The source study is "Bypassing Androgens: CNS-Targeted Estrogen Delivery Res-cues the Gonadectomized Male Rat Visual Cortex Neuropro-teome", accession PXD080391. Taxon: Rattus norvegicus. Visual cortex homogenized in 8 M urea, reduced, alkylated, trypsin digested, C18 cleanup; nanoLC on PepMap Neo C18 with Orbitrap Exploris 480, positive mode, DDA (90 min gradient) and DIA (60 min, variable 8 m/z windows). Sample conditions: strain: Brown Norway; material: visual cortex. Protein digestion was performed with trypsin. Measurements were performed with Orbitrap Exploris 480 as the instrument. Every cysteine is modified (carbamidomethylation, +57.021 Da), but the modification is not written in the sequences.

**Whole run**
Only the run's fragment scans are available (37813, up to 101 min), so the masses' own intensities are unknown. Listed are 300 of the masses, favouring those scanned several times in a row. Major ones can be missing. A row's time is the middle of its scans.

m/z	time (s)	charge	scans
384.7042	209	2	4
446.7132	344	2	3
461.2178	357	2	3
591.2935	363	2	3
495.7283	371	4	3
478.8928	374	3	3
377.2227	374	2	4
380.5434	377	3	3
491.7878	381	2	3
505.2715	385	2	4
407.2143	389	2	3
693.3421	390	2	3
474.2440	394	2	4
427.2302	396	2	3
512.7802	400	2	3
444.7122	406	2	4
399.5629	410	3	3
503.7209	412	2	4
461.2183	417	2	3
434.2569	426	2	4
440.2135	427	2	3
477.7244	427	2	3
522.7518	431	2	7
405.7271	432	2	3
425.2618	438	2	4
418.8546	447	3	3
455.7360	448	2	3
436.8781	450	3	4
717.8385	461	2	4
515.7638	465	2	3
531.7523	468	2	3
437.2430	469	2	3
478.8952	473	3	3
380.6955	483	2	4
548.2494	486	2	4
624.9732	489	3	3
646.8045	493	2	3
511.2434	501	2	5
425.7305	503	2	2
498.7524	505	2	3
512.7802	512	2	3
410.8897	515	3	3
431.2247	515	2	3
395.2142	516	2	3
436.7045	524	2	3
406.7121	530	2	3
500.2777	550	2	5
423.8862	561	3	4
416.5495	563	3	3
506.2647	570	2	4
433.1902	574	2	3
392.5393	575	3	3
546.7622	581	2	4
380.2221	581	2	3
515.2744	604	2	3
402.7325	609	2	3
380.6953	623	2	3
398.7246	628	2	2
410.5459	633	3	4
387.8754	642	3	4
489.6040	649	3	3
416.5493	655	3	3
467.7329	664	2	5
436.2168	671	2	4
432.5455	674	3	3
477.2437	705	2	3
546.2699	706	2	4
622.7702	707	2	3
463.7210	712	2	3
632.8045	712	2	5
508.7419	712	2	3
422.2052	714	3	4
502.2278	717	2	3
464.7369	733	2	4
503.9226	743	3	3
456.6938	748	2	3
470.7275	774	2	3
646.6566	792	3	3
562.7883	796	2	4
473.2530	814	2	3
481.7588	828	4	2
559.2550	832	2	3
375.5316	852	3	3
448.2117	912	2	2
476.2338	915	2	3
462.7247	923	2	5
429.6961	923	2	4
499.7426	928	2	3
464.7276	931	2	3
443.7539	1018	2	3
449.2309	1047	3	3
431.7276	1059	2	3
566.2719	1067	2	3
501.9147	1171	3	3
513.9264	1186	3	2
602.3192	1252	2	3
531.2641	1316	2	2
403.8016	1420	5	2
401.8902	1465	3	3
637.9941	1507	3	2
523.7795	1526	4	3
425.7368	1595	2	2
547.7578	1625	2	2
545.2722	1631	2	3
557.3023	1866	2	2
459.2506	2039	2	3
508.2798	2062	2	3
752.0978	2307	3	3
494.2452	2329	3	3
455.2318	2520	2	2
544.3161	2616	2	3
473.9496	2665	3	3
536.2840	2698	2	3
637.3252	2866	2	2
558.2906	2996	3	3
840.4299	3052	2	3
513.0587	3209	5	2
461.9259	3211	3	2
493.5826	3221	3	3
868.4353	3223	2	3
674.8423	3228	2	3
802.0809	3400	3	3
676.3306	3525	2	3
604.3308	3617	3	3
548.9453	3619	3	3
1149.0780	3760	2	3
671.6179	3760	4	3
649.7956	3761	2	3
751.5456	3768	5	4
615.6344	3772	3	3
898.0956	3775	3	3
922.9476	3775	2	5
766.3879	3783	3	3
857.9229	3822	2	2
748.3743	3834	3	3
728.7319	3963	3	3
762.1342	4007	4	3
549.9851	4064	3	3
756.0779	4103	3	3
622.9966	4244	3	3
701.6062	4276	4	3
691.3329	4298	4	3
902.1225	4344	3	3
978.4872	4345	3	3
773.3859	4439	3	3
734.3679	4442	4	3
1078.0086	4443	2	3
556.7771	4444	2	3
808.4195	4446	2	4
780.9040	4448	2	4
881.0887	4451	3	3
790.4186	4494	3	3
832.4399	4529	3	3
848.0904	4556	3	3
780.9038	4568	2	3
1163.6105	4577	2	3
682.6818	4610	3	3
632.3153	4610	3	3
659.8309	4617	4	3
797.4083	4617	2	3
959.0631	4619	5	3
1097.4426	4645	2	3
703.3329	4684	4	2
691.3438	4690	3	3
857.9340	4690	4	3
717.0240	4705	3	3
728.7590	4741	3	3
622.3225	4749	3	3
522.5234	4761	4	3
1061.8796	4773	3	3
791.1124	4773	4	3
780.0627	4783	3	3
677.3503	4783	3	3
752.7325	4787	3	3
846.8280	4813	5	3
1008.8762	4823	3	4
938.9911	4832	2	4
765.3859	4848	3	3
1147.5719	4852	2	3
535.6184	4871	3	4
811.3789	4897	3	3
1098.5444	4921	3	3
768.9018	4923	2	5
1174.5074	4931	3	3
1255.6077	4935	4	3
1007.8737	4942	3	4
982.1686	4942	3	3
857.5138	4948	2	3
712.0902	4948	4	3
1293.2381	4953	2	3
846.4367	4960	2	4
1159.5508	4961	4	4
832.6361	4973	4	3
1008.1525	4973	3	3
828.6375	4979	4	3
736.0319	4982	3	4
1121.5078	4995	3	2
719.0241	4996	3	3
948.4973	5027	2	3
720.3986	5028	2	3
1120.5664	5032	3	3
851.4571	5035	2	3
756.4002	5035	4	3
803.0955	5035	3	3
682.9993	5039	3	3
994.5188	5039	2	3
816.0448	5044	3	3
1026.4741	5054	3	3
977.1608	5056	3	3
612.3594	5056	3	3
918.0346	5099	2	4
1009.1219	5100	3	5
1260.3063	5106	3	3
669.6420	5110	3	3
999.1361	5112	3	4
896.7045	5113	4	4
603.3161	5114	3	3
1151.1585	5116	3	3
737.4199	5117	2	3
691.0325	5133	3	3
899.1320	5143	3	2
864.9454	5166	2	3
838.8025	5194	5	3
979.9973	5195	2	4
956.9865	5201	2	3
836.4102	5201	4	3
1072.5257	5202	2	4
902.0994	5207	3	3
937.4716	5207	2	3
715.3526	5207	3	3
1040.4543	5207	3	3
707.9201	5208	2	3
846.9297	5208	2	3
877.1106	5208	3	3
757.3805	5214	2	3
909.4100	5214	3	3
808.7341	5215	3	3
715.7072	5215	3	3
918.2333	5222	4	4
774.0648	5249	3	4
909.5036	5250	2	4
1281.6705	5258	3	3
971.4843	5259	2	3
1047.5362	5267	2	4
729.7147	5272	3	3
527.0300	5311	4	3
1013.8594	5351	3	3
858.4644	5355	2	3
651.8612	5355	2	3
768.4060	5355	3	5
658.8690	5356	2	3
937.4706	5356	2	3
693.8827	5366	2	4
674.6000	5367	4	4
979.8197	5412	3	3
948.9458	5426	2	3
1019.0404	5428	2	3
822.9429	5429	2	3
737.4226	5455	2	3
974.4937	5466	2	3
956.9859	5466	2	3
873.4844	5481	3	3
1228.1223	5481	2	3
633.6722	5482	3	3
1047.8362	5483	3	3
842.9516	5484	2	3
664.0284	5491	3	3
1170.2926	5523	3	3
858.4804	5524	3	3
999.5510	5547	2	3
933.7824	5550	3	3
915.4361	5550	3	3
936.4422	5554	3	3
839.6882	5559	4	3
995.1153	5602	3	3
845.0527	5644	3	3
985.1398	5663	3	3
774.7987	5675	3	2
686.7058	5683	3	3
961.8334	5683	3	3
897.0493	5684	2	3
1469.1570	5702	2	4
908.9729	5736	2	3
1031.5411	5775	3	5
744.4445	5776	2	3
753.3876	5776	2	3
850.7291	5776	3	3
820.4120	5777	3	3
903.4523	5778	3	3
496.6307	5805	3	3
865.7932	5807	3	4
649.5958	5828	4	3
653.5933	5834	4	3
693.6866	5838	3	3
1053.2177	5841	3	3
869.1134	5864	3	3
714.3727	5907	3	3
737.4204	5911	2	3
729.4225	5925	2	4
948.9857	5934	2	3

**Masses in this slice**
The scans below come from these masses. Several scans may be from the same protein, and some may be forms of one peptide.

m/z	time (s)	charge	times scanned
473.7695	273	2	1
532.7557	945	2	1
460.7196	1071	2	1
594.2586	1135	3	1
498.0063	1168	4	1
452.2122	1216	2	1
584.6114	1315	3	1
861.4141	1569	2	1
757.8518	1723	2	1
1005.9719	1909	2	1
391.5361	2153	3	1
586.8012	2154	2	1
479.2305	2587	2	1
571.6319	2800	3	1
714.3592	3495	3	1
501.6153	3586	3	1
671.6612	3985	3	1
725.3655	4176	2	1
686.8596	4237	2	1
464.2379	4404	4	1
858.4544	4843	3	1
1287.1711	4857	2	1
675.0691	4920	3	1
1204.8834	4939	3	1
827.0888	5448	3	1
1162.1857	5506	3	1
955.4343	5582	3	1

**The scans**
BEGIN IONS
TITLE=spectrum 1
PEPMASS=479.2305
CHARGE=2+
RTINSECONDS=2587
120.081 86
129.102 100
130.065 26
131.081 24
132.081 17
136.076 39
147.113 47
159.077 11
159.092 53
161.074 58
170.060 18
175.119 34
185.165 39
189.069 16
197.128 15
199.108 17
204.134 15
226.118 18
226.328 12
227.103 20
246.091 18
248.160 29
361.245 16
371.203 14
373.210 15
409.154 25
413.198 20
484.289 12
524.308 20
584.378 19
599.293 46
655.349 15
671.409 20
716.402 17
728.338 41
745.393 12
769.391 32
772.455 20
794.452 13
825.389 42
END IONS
Proposed peptides: {"GMNMYLTK": "99%"}
From: Aminopeptidase (Npepps, F1M9V7)
Annotated peaks: y1-H2O at 129.102, a2 at 161.074, y1 at 147.113, Imm-Y at 136.076, y6 at 769.391, y2 at 248.160, NMY internal at 409.154, y4 at 524.308, y3 at 361.245, b2 at 189.069, y5 at 655.349

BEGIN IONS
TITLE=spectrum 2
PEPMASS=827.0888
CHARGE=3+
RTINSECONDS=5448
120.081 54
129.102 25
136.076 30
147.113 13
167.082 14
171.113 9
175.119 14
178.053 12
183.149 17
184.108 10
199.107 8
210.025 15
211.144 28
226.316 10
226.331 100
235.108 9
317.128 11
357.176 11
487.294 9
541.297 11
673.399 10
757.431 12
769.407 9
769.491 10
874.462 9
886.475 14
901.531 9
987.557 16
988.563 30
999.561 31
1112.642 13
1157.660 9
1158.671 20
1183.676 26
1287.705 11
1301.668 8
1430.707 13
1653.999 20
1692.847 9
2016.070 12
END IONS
Proposed peptides: {"QMGFPLIYVEAEQVEDDRVLK": "90%"}
From: Aminopeptidase (Npepps, F1M9V7)
Annotated peaks: Imm-F at 120.081, Imm-Y at 136.076, y1-H2O at 129.102, y12 at 1430.707, y1 at 147.113, y17 at 2016.070, EQV internal at 357.176, b3 at 317.128, b7-H2O at 769.407, y7 at 874.462, y14 at 1692.847, PLIY internal at 487.294, y11 at 1301.668

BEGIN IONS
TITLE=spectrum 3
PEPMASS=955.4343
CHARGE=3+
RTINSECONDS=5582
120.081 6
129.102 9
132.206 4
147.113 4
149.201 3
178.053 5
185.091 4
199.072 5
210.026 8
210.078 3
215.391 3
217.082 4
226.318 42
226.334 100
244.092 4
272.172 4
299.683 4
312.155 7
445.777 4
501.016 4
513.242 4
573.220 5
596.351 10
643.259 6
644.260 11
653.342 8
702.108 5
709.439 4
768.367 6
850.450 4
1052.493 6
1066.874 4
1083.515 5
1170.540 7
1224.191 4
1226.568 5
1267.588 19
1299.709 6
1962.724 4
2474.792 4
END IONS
Proposed peptides: {"ESAGNSPWHLFQNEPSSDLDFFSPR": "90%"}
From: ADP-ribosylation factor-binding protein GGA3 (Gga3, A0A0G2JV04)
Annotated peaks: y11 at 1267.588, y5 at 653.342, y10 at 1170.540, Imm-F at 120.081, b7 at 643.259, y6 at 768.367, b2-H2O at 199.072, y9 at 1083.515, b11 at 1226.568, b2 at 217.082, y2 at 272.172

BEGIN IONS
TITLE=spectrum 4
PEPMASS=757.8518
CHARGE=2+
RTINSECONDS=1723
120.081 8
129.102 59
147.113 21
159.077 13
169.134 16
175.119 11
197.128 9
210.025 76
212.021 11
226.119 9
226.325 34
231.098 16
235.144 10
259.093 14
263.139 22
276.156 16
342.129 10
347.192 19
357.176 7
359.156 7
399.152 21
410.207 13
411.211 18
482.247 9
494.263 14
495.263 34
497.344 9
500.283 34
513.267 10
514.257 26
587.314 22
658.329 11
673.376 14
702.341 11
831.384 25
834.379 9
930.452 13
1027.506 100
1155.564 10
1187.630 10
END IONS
Proposed peptides: {"EETGAPVEDSPGQAK": "99%"}
From: Secretogranin-1 (Chgb, O35314)
Annotated peaks: y10 at 1027.506, y1-H2O at 129.102, y5 at 500.283, y10++ at 514.257, y8 at 831.384, y6 at 587.314, y1 at 147.113, b4-H2O at 399.152, a2 at 231.098, PV-CO internal at 169.134, b2 at 259.093, TG internal at 159.077, y9 at 930.452, y7 at 702.341, y12 at 1155.564, b3-H2O at 342.129, PV internal at 197.128, GAP internal at 226.119, ETGA internal at 359.156

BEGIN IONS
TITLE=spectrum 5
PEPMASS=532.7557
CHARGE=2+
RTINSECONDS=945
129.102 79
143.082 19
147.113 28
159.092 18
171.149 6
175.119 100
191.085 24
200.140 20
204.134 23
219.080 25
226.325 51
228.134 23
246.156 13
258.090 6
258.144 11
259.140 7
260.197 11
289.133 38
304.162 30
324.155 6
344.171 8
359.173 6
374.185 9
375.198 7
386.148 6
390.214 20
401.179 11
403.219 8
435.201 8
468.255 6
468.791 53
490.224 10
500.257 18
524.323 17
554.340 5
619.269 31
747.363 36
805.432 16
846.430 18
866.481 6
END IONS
Proposed peptides: {"SMVKEDEAR": "99%"}
From: ADP-ribosylation factor-binding protein GGA3 (Gga3, A0A0G2JV04)
Annotated peaks: y1 at 175.119, y6 at 747.363, y5 at 619.269, b2 at 219.080, a2 at 191.085, y7 at 846.430, y2 at 246.156, b7-H2O++ at 401.179, y4 at 490.224, y6++ at 374.185, y3 at 375.198

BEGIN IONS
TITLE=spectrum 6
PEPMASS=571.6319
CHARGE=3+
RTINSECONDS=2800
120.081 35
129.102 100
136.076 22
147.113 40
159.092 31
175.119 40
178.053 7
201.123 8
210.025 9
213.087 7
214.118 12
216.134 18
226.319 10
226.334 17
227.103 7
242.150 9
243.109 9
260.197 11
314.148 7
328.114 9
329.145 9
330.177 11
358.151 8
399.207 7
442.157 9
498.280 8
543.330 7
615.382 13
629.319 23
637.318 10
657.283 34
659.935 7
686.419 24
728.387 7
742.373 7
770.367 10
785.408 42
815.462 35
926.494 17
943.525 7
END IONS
Proposed peptides: {"SKNPDDLQEANQLIK": "99%"}
From: ADP-ribosylation factor-binding protein GGA3 (Gga3, A0A0G2JV04)
Annotated peaks: y1-H2O at 129.102, y1 at 147.113, y7 at 815.462, b6 at 657.283, y6 at 686.419, b2 at 216.134, y8-NH3 at 926.494, y5 at 615.382, b4++ at 214.118, y2 at 260.197, b3 at 330.177, b7 at 770.367, NPDD internal at 442.157, PDD internal at 328.114, b6++ at 329.145, ANQ internal at 314.148, y8 at 943.525, a7 at 742.373

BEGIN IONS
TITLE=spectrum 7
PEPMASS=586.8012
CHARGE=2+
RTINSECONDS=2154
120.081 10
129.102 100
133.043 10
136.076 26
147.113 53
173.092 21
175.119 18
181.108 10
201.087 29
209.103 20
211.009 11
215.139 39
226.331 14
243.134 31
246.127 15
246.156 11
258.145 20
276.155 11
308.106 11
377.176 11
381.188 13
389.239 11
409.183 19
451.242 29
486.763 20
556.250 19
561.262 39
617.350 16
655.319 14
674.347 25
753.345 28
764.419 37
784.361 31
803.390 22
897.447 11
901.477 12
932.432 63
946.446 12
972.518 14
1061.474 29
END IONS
Proposed peptides: {"AEAHFVELEK": "99%"}
From: Secretogranin-1 (Chgb, O35314)
Annotated peaks: y1-H2O at 129.102, y1 at 147.113, y6 at 764.419, b7 at 784.361, y7++ at 451.242, b2 at 201.087, a2 at 173.092, AH internal at 209.103, y8++ at 486.763, y2-H2O at 258.145, b5 at 556.250, b4 at 409.183, y5 at 617.350, b6 at 655.319, y8 at 972.518, a4 at 381.188, y7 at 901.477, y2 at 276.155, y3 at 389.239, b8 at 897.447, Imm-F at 120.081, AH-CO internal at 181.108
Likely also present: IEEELGEEAR/2 at m/z 587.78, with y1 at 175.119, b2 at 243.134, y2 at 246.156, y5 at 561.262, y6 at 674.347, y7 at 803.390, y8 at 932.432, y9 at 1061.474

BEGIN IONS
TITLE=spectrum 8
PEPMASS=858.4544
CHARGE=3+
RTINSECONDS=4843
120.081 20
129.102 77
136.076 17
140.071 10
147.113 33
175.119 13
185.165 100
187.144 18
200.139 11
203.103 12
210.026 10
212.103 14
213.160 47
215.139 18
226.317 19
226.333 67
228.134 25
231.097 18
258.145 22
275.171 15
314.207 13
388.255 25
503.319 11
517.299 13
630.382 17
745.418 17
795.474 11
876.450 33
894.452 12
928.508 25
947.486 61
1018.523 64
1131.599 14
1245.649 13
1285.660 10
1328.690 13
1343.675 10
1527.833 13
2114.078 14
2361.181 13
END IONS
Proposed peptides: {"VLTEEEKKELENLAAMDLELQK": "99%"}
From: Secretogranin-1 (Chgb, O35314)
Annotated peaks: a2 at 185.165, y1-H2O at 129.102, y9 at 1018.523, y8 at 947.486, b2 at 213.160, y7 at 876.450, y1 at 147.113, y3 at 388.255, NL internal at 228.134, y2-NH3 at 258.145, TE internal at 231.097, LT-CO internal at 187.144, LT internal at 215.139, y5 at 630.382, y2 at 275.171, y18-NH3 at 2114.078, y10 at 1131.599, y20 at 2361.181, b11 at 1328.690, y4 at 517.299, y11 at 1245.649, b3 at 314.207, TE-CO internal at 203.103, NL-CO internal at 200.139

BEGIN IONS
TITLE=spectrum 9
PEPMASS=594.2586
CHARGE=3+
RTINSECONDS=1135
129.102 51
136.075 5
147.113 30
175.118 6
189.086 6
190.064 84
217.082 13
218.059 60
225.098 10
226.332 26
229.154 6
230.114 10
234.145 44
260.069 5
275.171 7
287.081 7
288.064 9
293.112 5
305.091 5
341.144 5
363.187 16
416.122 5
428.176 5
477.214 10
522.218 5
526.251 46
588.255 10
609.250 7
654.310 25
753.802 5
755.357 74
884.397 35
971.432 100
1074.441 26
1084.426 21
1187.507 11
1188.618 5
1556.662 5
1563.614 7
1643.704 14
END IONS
Proposed peptides: {"HSEETEEERSYEGAK": "90%"}
From: Secretogranin-1 (Chgb, O35314)
Annotated peaks: y1-H2O at 129.102, y1 at 147.113, y6 at 654.310, y14 at 1643.704, parent-H2O+++ at 588.255, b2 at 225.098, y3 at 275.171, b13 at 1563.614, Imm-Y at 136.075, b12++ at 753.802, y13 at 1556.662

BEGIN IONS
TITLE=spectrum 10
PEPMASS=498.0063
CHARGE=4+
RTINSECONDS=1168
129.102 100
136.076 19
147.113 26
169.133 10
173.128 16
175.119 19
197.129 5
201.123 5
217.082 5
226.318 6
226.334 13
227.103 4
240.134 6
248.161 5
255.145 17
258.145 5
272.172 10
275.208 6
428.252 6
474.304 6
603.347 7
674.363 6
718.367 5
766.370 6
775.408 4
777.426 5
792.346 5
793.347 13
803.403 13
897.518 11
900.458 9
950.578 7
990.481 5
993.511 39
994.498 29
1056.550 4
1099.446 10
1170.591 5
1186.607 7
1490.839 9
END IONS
Proposed peptides: {"RKPEYEPVGNTDEAQKK": "99%"}
From: ADP-ribosylation factor GTPase-activating protein 3 (Arfgap3, Q4KLN7)
Annotated peaks: y1-H2O at 129.102, y1 at 147.113, Imm-Y at 136.076, b6 at 803.403, b7 at 900.458, y11 at 1186.607, y5 at 603.347, b5 at 674.363, y2 at 275.208, y4 at 474.304, b10 at 1170.591, y6 at 718.367, y9 at 990.481, a6 at 775.408, b9 at 1056.550

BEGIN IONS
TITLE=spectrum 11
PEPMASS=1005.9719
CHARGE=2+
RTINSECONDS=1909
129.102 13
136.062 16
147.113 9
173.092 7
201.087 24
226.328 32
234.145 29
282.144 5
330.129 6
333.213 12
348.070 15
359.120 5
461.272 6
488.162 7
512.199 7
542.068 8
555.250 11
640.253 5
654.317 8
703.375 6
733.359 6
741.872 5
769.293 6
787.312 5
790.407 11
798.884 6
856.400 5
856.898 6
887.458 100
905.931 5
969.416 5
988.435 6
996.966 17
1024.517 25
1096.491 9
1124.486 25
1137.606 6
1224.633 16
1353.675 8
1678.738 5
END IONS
Proposed peptides: {"EAVDDQESLHPSNQQVSK": "99%"}
From: Secretogranin-1 (Chgb, O35314)
Annotated peaks: y8 at 887.458, y2 at 234.145, b10 at 1124.486, y9 at 1024.517, b2 at 201.087, parent-H2O++ at 996.966, y11 at 1224.633, y1-H2O at 129.102, y3 at 333.213, y7 at 790.407, PSNQQ internal at 555.250, a10 at 1096.491, y1 at 147.113, y12 at 1353.675, PSNQQV internal at 654.317, a2 at 173.092, b5-H2O at 512.199, DDQE internal at 488.162, y15++ iso1 at 856.898, y10 at 1137.606, b7-H2O at 769.293, y14++ at 798.884, VDD internal at 330.129, y6 at 703.375, y4 at 461.272, b9-H2O at 969.416, b3-H2O at 282.144, b6-H2O at 640.253, b15 at 1678.738, y15++ at 856.400, b7 at 787.312, y16++ at 905.931, DDQ internal at 359.120

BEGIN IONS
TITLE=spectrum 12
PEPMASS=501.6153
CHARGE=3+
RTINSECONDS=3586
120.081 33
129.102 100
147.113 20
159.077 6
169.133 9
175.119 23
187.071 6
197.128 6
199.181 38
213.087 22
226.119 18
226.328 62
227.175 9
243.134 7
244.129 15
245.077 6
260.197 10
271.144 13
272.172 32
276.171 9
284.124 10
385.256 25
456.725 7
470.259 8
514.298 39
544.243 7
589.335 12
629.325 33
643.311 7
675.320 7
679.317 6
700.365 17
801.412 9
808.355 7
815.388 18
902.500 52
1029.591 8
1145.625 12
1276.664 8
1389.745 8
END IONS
Proposed peptides: {"ILMDKPEMSVVLK": "99%"}
From: Aminopeptidase (Npepps, F1M9V7)
Annotated peaks: y1-H2O at 129.102, y8 at 902.500, a2 at 199.181, y1 at 147.113, y10 at 1145.625, y2 at 260.197, b2 at 227.175, y11 at 1276.664, y12 at 1389.745, PEMSVV internal at 643.311, PEMSV internal at 544.243
Likely also present: FKLEAPDADELPR/3 at m/z 500.93, with y1 at 175.119, y2 at 272.172, b2 at 276.171, y3 at 385.256, y4 at 514.298, b5 at 589.335, y5 at 629.325, y6 at 700.365, b7 at 801.412, y7 at 815.388

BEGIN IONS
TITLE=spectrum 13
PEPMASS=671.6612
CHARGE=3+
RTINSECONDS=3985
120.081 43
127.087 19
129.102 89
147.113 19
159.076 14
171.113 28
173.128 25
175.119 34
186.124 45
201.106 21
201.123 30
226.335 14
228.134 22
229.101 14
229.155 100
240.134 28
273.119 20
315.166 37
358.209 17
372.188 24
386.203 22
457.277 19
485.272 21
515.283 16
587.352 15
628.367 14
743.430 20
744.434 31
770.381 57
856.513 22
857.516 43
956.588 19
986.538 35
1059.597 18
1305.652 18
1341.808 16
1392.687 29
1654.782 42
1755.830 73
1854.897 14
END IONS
Proposed peptides: {"GTVTDFSGFDGRADAEVLR": "99%"}
From: Annexin A5 (Anxa5, P14668)
Annotated peaks: y16 at 1755.830, y14++ at 770.381, Imm-F at 120.081, y15 at 1654.782, y9 at 986.538, y1 at 175.119, y13 at 1392.687, b3-H2O at 240.134, y12 at 1305.652, y5 at 587.352, b2 at 159.076, y17 at 1854.897
Likely also present: LGGSAVISLEGKPL/2 at m/z 670.89, with b2 at 171.113, b3 at 228.134, y2 at 229.155, b4 at 315.166, b5 at 386.203, b6 at 485.272, y7 at 743.430, y8 at 856.513

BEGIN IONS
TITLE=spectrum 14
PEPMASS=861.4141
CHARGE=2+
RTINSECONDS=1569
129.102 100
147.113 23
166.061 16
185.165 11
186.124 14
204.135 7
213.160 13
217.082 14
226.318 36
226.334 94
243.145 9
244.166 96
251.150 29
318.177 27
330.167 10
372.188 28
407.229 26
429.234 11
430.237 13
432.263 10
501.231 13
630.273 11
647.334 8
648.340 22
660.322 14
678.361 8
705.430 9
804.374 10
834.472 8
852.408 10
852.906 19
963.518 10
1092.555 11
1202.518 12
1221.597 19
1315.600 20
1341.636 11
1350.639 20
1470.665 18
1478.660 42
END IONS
Proposed peptides: {"GGKEEEEEEGKIYPK": "99%"}
From: Secretogranin-1 (Chgb, O35314)
Annotated peaks: y1-H2O at 129.102, y2 at 244.166, b13 at 1478.660, b4 at 372.188, y3 at 407.229, y1 at 147.113, b12 at 1315.600, y11 at 1350.639, parent-NH3++ at 852.906, y10 at 1221.597, GK internal at 186.124, b5 at 501.231, b11 at 1202.518, y9 at 1092.555, b6 at 630.273, y8 at 963.518, parent-H2O++ at 852.408, b3 at 243.145, y6 at 705.430, y7 at 834.472

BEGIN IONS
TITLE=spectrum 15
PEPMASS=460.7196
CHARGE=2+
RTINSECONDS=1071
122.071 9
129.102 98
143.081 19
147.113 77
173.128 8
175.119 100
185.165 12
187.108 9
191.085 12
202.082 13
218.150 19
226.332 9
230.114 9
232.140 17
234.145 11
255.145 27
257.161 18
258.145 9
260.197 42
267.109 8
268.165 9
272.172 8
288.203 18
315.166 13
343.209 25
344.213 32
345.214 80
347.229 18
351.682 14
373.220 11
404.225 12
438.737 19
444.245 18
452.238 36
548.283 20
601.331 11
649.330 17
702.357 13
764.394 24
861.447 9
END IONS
Proposed peptides: {"SMHEFAAK": "90%"}
From: Phospholipid hydroperoxide glutathione peroxidase (Gpx4, P36970)
Annotated peaks: y1-H2O at 129.102, y1 at 147.113, y2 at 218.150, y6++ at 351.682, y6 at 702.357, a2 at 191.085
Likely also present: RYVETPR/2 at m/z 460.75, with y1 at 175.119, y2 at 272.172, y3 at 373.220, b4 at 548.283, y5 at 601.331, b5 at 649.330, y6 at 764.394

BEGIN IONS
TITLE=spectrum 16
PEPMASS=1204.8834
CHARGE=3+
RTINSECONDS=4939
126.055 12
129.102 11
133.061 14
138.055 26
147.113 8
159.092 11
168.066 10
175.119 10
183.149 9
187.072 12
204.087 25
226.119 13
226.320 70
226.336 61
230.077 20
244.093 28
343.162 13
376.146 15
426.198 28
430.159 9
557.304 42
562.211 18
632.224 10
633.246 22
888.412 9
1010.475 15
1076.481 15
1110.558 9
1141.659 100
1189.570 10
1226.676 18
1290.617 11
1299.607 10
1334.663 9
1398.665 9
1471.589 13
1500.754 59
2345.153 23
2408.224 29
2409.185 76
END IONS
Proposed peptides: {"KFCASGPYVGEDCPQWMVPITISTSEDPNQAK": "90%"}
From: Aminopeptidase (Npepps, F1M9V7)
Annotated peaks: y14 at 1500.754, y5 at 557.304, b9 at 1010.475, y10 at 1076.481, b13 at 1471.589, Imm-W at 159.092, y12 at 1290.617, y1-H2O at 129.102, y11 at 1189.570, y8 at 888.412, y1 at 147.113
Likely also present: DNLTLWTSDTQGDEAEAGEGGEN/2 at m/z 1205.00, with y1 at 133.061, b2 at 230.077, b3 at 343.162, y4 at 376.146, y6 at 562.211, y7 at 633.246

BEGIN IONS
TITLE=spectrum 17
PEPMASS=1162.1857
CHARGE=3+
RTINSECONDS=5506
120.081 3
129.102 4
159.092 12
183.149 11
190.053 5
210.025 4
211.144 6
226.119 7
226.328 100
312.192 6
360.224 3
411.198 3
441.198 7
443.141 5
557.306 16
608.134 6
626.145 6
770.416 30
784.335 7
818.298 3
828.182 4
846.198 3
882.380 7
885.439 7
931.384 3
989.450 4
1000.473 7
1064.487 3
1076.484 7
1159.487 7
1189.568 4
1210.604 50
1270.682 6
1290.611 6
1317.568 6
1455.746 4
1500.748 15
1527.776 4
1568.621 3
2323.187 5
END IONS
Compared with scan 16, the neutral mass is about 128.09 Da lighter. The peaks in common include scan 16's y5, y10, y11, y12 and y14. Shifted by that mass: scan 16's b9 to 882.380 (b8 here).
Proposed peptides: {"FCASGPYVGEDCPQWMVPITISTSEDPNQAK": "90%"}
From: Aminopeptidase (Npepps, F1M9V7)
Annotated peaks: y5 at 557.306, y14 at 1500.748, Imm-W at 159.092, y10 at 1076.484, b8 at 882.380, PIT internal at 312.192, y12 at 1290.611, y11 at 1189.568, y9 at 989.450, y1-H2O at 129.102, b14 at 1568.621, Imm-F at 120.081, PNQA internal at 411.198

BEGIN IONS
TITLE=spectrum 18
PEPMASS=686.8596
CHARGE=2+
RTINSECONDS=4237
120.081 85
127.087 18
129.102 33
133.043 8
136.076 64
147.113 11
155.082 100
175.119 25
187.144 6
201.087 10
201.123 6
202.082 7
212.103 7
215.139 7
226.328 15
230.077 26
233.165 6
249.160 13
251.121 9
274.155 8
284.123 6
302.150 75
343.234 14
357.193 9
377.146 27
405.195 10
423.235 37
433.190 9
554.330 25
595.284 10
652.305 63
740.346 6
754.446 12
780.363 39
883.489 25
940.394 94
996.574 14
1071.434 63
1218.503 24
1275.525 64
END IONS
Proposed peptides: {"NDFIESLPNPVK": "99%"}
From: Nucleosome assembly protein 1-like 5 (Nap1l5, Q5PPG6)
Annotated peaks: Imm-F at 120.081, y1-H2O at 129.102, b3 at 377.146, b2 at 230.077, y8 at 883.489, y5 at 554.330, y3 at 343.234, y9 at 996.574, y7 at 754.446, y1 at 147.113, a2 at 202.082

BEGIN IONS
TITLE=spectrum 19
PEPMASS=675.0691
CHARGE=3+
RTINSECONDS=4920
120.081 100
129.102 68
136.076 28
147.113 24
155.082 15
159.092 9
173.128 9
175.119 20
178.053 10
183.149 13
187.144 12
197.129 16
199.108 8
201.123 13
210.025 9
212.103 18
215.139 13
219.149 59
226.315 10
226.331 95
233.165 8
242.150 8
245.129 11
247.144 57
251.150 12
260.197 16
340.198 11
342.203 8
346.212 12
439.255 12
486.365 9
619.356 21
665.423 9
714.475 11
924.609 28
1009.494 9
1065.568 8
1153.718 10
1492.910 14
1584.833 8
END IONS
Proposed peptides: {"VFVANPNKTQPILDILLK": "99%"}
From: Calcium binding protein 39 (Cab39, A0A0G2JZH0)
Annotated peaks: Imm-F at 120.081, y1-H2O at 129.102, a2 at 219.149, b2 at 247.144, y8 at 924.609, y1 at 147.113, NP internal at 212.103, y2 at 260.197, y13 at 1492.910, PILD internal at 439.255, y3++ at 187.144, b3 at 346.212, y6 at 714.475, PNK internal at 340.198, y10 at 1153.718, PILDIL internal at 665.423, y4 at 486.365, ILD internal at 342.203

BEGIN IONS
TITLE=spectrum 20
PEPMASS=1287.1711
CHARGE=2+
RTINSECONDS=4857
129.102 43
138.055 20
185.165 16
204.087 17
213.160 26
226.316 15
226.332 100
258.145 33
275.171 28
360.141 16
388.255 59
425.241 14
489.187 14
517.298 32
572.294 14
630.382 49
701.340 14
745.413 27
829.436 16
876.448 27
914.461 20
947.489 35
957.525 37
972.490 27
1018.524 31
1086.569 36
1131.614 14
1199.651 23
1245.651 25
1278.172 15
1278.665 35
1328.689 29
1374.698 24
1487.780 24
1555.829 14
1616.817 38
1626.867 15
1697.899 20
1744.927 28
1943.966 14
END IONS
Same neutral mass as scan 8, in a different charge state and at about the same time. Shared peaks include that scan's y3, y4, y5, y7, y8, y9, y10 and y11.
Proposed peptides: {"VLTEEEKKELENLAAMDLELQK": "99%"}
From: Secretogranin-1 (Chgb, O35314)
Annotated peaks: y3 at 388.255, y5 at 630.382, y1-H2O at 129.102, y14 at 1616.817, b8 at 957.525, b9 at 1086.569, y8 at 947.489, parent-NH3++ at 1278.665, y2-NH3 at 258.145, y4 at 517.298, y9 at 1018.524, b11 at 1328.689, y2 at 275.171, y15 at 1744.927, b17++ at 972.490, y6 at 745.413, y7 at 876.448, b2 at 213.160, y11 at 1245.651, y12 at 1374.698, y13 at 1487.780, b10 at 1199.651, b15 at 1697.899, a2 at 185.165, TEE internal at 360.141, b7 at 829.436, b14 at 1626.867, parent-H2O++ at 1278.172, b13 at 1555.829, b4-H2O at 425.241, y10 at 1131.614, b17 at 1943.966, b5 at 572.294, b6 at 701.340, TEEE internal at 489.187

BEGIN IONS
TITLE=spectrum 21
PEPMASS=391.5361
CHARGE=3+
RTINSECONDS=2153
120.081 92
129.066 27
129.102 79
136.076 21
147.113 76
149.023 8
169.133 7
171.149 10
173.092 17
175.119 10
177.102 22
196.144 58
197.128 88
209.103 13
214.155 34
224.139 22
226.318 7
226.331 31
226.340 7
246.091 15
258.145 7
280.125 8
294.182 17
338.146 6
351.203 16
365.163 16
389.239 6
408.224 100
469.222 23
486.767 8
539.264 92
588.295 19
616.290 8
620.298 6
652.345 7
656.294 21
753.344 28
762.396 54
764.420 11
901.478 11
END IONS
The same neutral mass as scan 7, in a different charge state and at about the same time. The peaks in common include that scan's y1, y3, y6 and y7.
Proposed peptides: {"AEAHFVELEK": "99%"}
From: Secretogranin-1 (Chgb, O35314)
Annotated peaks: Imm-F at 120.081, y1-H2O at 129.102, y1 at 147.113, a2 at 173.092, y7 at 901.478, y6 at 764.420, y2-H2O at 258.145, y3 at 389.239, EAH internal at 338.146
Likely also present: QIMGGFK/2 at m/z 390.71, with y2 at 294.182, y3 at 351.203, y4 at 408.224, y5 at 539.264, y6 at 652.345

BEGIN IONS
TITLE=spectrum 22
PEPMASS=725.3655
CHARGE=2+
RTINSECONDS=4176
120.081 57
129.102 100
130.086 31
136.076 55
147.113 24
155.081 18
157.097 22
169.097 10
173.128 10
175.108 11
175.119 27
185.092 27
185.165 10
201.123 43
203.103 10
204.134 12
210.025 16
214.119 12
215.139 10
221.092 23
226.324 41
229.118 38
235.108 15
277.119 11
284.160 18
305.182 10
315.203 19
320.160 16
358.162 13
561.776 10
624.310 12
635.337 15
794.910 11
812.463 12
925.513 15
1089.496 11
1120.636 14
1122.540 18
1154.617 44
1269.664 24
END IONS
Proposed peptides: {"DLVNDMKSELTGK": "90%"}
From: Annexin A5 (Anxa5, P14668)
Annotated peaks: y1-H2O at 129.102, a2 at 201.123, b2 at 229.118, y1-NH3 at 130.086, y1 at 147.113, y10 at 1122.540, y2 at 204.134, y10++ at 561.776, y3 at 305.182

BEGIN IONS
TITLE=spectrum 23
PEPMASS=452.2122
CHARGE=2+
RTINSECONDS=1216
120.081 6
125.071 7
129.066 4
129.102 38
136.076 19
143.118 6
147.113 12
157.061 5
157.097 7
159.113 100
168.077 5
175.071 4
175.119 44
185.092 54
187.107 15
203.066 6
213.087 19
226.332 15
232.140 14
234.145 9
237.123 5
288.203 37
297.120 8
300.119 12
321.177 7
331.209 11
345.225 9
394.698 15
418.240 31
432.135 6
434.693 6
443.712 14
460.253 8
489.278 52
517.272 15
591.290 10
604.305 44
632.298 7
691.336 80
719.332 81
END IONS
Proposed peptides: {"DPSDASVGR": "99%"}
From: Secretogranin-1 (Chgb, O35314)
Annotated peaks: SV-CO internal at 159.113, y7 at 691.336, a2 at 185.092, y5 at 489.278, y6 at 604.305, y1 at 175.119, VG-CO internal at 129.102, y4 at 418.240, b2 at 213.087, y8++ at 394.698, SV internal at 187.107, y2 at 232.140, b3 at 300.119, y3 at 331.209, VG internal at 157.097, SD internal at 203.066, SD-CO internal at 175.071

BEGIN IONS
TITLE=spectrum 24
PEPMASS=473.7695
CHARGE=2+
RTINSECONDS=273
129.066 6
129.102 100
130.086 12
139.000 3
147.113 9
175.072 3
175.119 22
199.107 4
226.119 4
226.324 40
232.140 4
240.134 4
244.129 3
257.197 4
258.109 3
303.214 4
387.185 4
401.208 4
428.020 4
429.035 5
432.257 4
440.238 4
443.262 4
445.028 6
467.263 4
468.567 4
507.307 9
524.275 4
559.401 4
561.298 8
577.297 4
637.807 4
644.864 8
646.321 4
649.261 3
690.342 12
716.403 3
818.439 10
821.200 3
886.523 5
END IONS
Proposed peptides: {"KKEESVAR": "99%"}
From: Secretogranin-1 (Chgb, O35314)
Annotated peaks: y1 at 175.119, y6 at 690.342, y7 at 818.439, y5 at 561.298, b2 at 257.197, y7-NH3++ at 401.208, y4 at 432.257

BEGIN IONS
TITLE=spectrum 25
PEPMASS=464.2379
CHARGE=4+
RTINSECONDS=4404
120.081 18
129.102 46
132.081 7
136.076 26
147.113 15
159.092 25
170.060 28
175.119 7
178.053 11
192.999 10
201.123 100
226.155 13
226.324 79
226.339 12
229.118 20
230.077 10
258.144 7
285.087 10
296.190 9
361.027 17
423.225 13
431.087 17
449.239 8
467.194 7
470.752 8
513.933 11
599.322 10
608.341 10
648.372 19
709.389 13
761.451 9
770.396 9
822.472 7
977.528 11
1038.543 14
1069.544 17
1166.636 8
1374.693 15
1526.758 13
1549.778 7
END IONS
Compared with scan 22, this peptide measures about 404.21 Da heavier. The peaks in common include that scan's b2 and y1. Moved by the same mass: that scan's y2 to 608.341 (y5 here), y3 to 709.389 (y6 here), y10 to 1526.758 (y13 here).
Proposed peptides: {"DLVNDMKSELTGKFEK": "99%"}
From: Annexin A5 (Anxa5, P14668)
Annotated peaks: a2 at 201.123, y1-H2O at 129.102, b2 at 229.118, Imm-F at 120.081, y1 at 147.113, y9 at 1038.543, y3 at 423.225, y6 at 709.389, y13 at 1526.758, y5 at 608.341, y10 at 1166.636, y7 at 822.472, y2-H2O at 258.144

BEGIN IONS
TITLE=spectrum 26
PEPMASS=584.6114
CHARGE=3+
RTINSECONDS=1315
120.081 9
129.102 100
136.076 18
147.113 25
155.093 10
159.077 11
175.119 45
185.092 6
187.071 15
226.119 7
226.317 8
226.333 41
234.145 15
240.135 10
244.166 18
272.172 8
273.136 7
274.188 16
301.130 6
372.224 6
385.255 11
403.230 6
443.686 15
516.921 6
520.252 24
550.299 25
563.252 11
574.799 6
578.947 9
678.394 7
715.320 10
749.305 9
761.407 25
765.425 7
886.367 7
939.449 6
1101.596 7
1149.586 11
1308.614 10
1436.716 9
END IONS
Proposed peptides: {"GEEKGENENSKFEVR": "99%"}
From: Secretogranin-1 (Chgb, O35314)
Annotated peaks: y1 at 175.119, y4 at 550.299, y2 at 274.188, b2 at 187.071, a2 at 159.077, y11 at 1308.614, y12 at 1436.716, Imm-F at 120.081, y5 at 678.394, y6 at 765.425, y3 at 403.230

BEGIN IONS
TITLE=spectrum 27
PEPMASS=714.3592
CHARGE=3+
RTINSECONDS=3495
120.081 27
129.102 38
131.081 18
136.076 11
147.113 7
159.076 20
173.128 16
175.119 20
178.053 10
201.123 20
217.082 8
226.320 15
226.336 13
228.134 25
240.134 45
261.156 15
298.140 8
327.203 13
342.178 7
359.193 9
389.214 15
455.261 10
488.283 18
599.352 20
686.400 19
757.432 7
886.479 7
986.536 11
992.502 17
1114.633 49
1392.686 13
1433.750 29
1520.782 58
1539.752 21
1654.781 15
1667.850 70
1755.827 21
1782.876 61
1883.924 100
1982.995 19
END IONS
Relative to scan 13, this peptide measures about 128.09 Da heavier. Shared peaks include scan 13's b2. Moved by the same mass: scan 13's y9 to 1114.633 (y10 here), y12 to 1433.750 (y13 here), y13 to 1520.782 (y14 here), y15 to 1782.876 (y16 here), y16 to 1883.924 (y17 here).
Proposed peptides: {"GTVTDFSGFDGRADAEVLRK": "90%"}
From: Annexin A5 (Anxa5, P14668)
Annotated peaks: y17 at 1883.924, y15 at 1667.850, y16 at 1782.876, y14 at 1520.782, y10 at 1114.633, b3-H2O at 240.134, y1-H2O at 129.102, y13 at 1433.750, Imm-F at 120.081, b2 at 159.076, TV internal at 201.123, y18 at 1982.995, a2 at 131.081, TV-CO internal at 173.128, b4 at 359.193, TD internal at 217.082, y1 at 147.113

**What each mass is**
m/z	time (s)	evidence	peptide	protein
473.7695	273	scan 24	KKEESVAR	Chgb
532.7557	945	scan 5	SMVKEDEAR	Gga3
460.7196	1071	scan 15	SMHEFAAK	Gpx4
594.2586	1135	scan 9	HSEETEEERSYEGAK	Chgb
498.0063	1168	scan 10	RKPEYEPVGNTDEAQKK	Arfgap3
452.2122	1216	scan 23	DPSDASVGR	Chgb
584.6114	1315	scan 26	GEEKGENENSKFEVR	Chgb
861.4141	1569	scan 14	GGKEEEEEEGKIYPK	Chgb
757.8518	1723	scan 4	EETGAPVEDSPGQAK	Chgb
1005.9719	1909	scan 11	EAVDDQESLHPSNQQVSK	Chgb
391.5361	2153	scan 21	AEAHFVELEK	Chgb
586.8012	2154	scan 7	AEAHFVELEK	Chgb
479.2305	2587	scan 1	GMNMYLTK	Npepps
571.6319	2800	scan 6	SKNPDDLQEANQLIK	Gga3
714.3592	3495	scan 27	GTVTDFSGFDGRADAEVLRK	Anxa5
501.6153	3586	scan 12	ILMDKPEMSVVLK	Npepps
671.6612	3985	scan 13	GTVTDFSGFDGRADAEVLR	Anxa5
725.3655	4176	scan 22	DLVNDMKSELTGK	Anxa5
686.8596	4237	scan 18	NDFIESLPNPVK	Nap1l5
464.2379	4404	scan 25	DLVNDMKSELTGKFEK	Anxa5
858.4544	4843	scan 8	VLTEEEKKELENLAAMDLELQK	Chgb
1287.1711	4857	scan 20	VLTEEEKKELENLAAMDLELQK	Chgb
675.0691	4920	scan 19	VFVANPNKTQPILDILLK	Cab39
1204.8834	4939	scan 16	KFCASGPYVGEDCPQWMVPITISTSEDPNQAK	Npepps
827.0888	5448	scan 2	QMGFPLIYVEAEQVEDDRVLK	Npepps
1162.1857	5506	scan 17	FCASGPYVGEDCPQWMVPITISTSEDPNQAK	Npepps
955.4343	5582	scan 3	ESAGNSPWHLFQNEPSSDLDFFSPR	Gga3

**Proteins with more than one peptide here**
- Scans 1, 2, 12, 16 and 17: 5 peptides of Aminopeptidase (Npepps, F1M9V7). These scans cover residues 461-468, 501-521, 526-557 and 560-572 of its 920 residues.
- Scans 3, 5 and 6: 3 peptides of ADP-ribosylation factor-binding protein GGA3 (Gga3, A0A0G2JV04). These scans cover residues 184-207 and 409-433 of its 727 residues.
- Scans 4, 7, 8, 9, 11, 14, 20, 21, 23, 24 and 26: 9 peptides of Secretogranin-1 (Chgb, O35314). These scans cover residues 70-84, 88-96, 102-116, 131-148, 159-173, 208-225, 396-410 and 645-666 of its 675 residues.
- Scans 13, 22, 25 and 27: 4 peptides of Annexin A5 (Anxa5, P14668). These scans cover residues 5-24 and 62-77 of its 319 residues.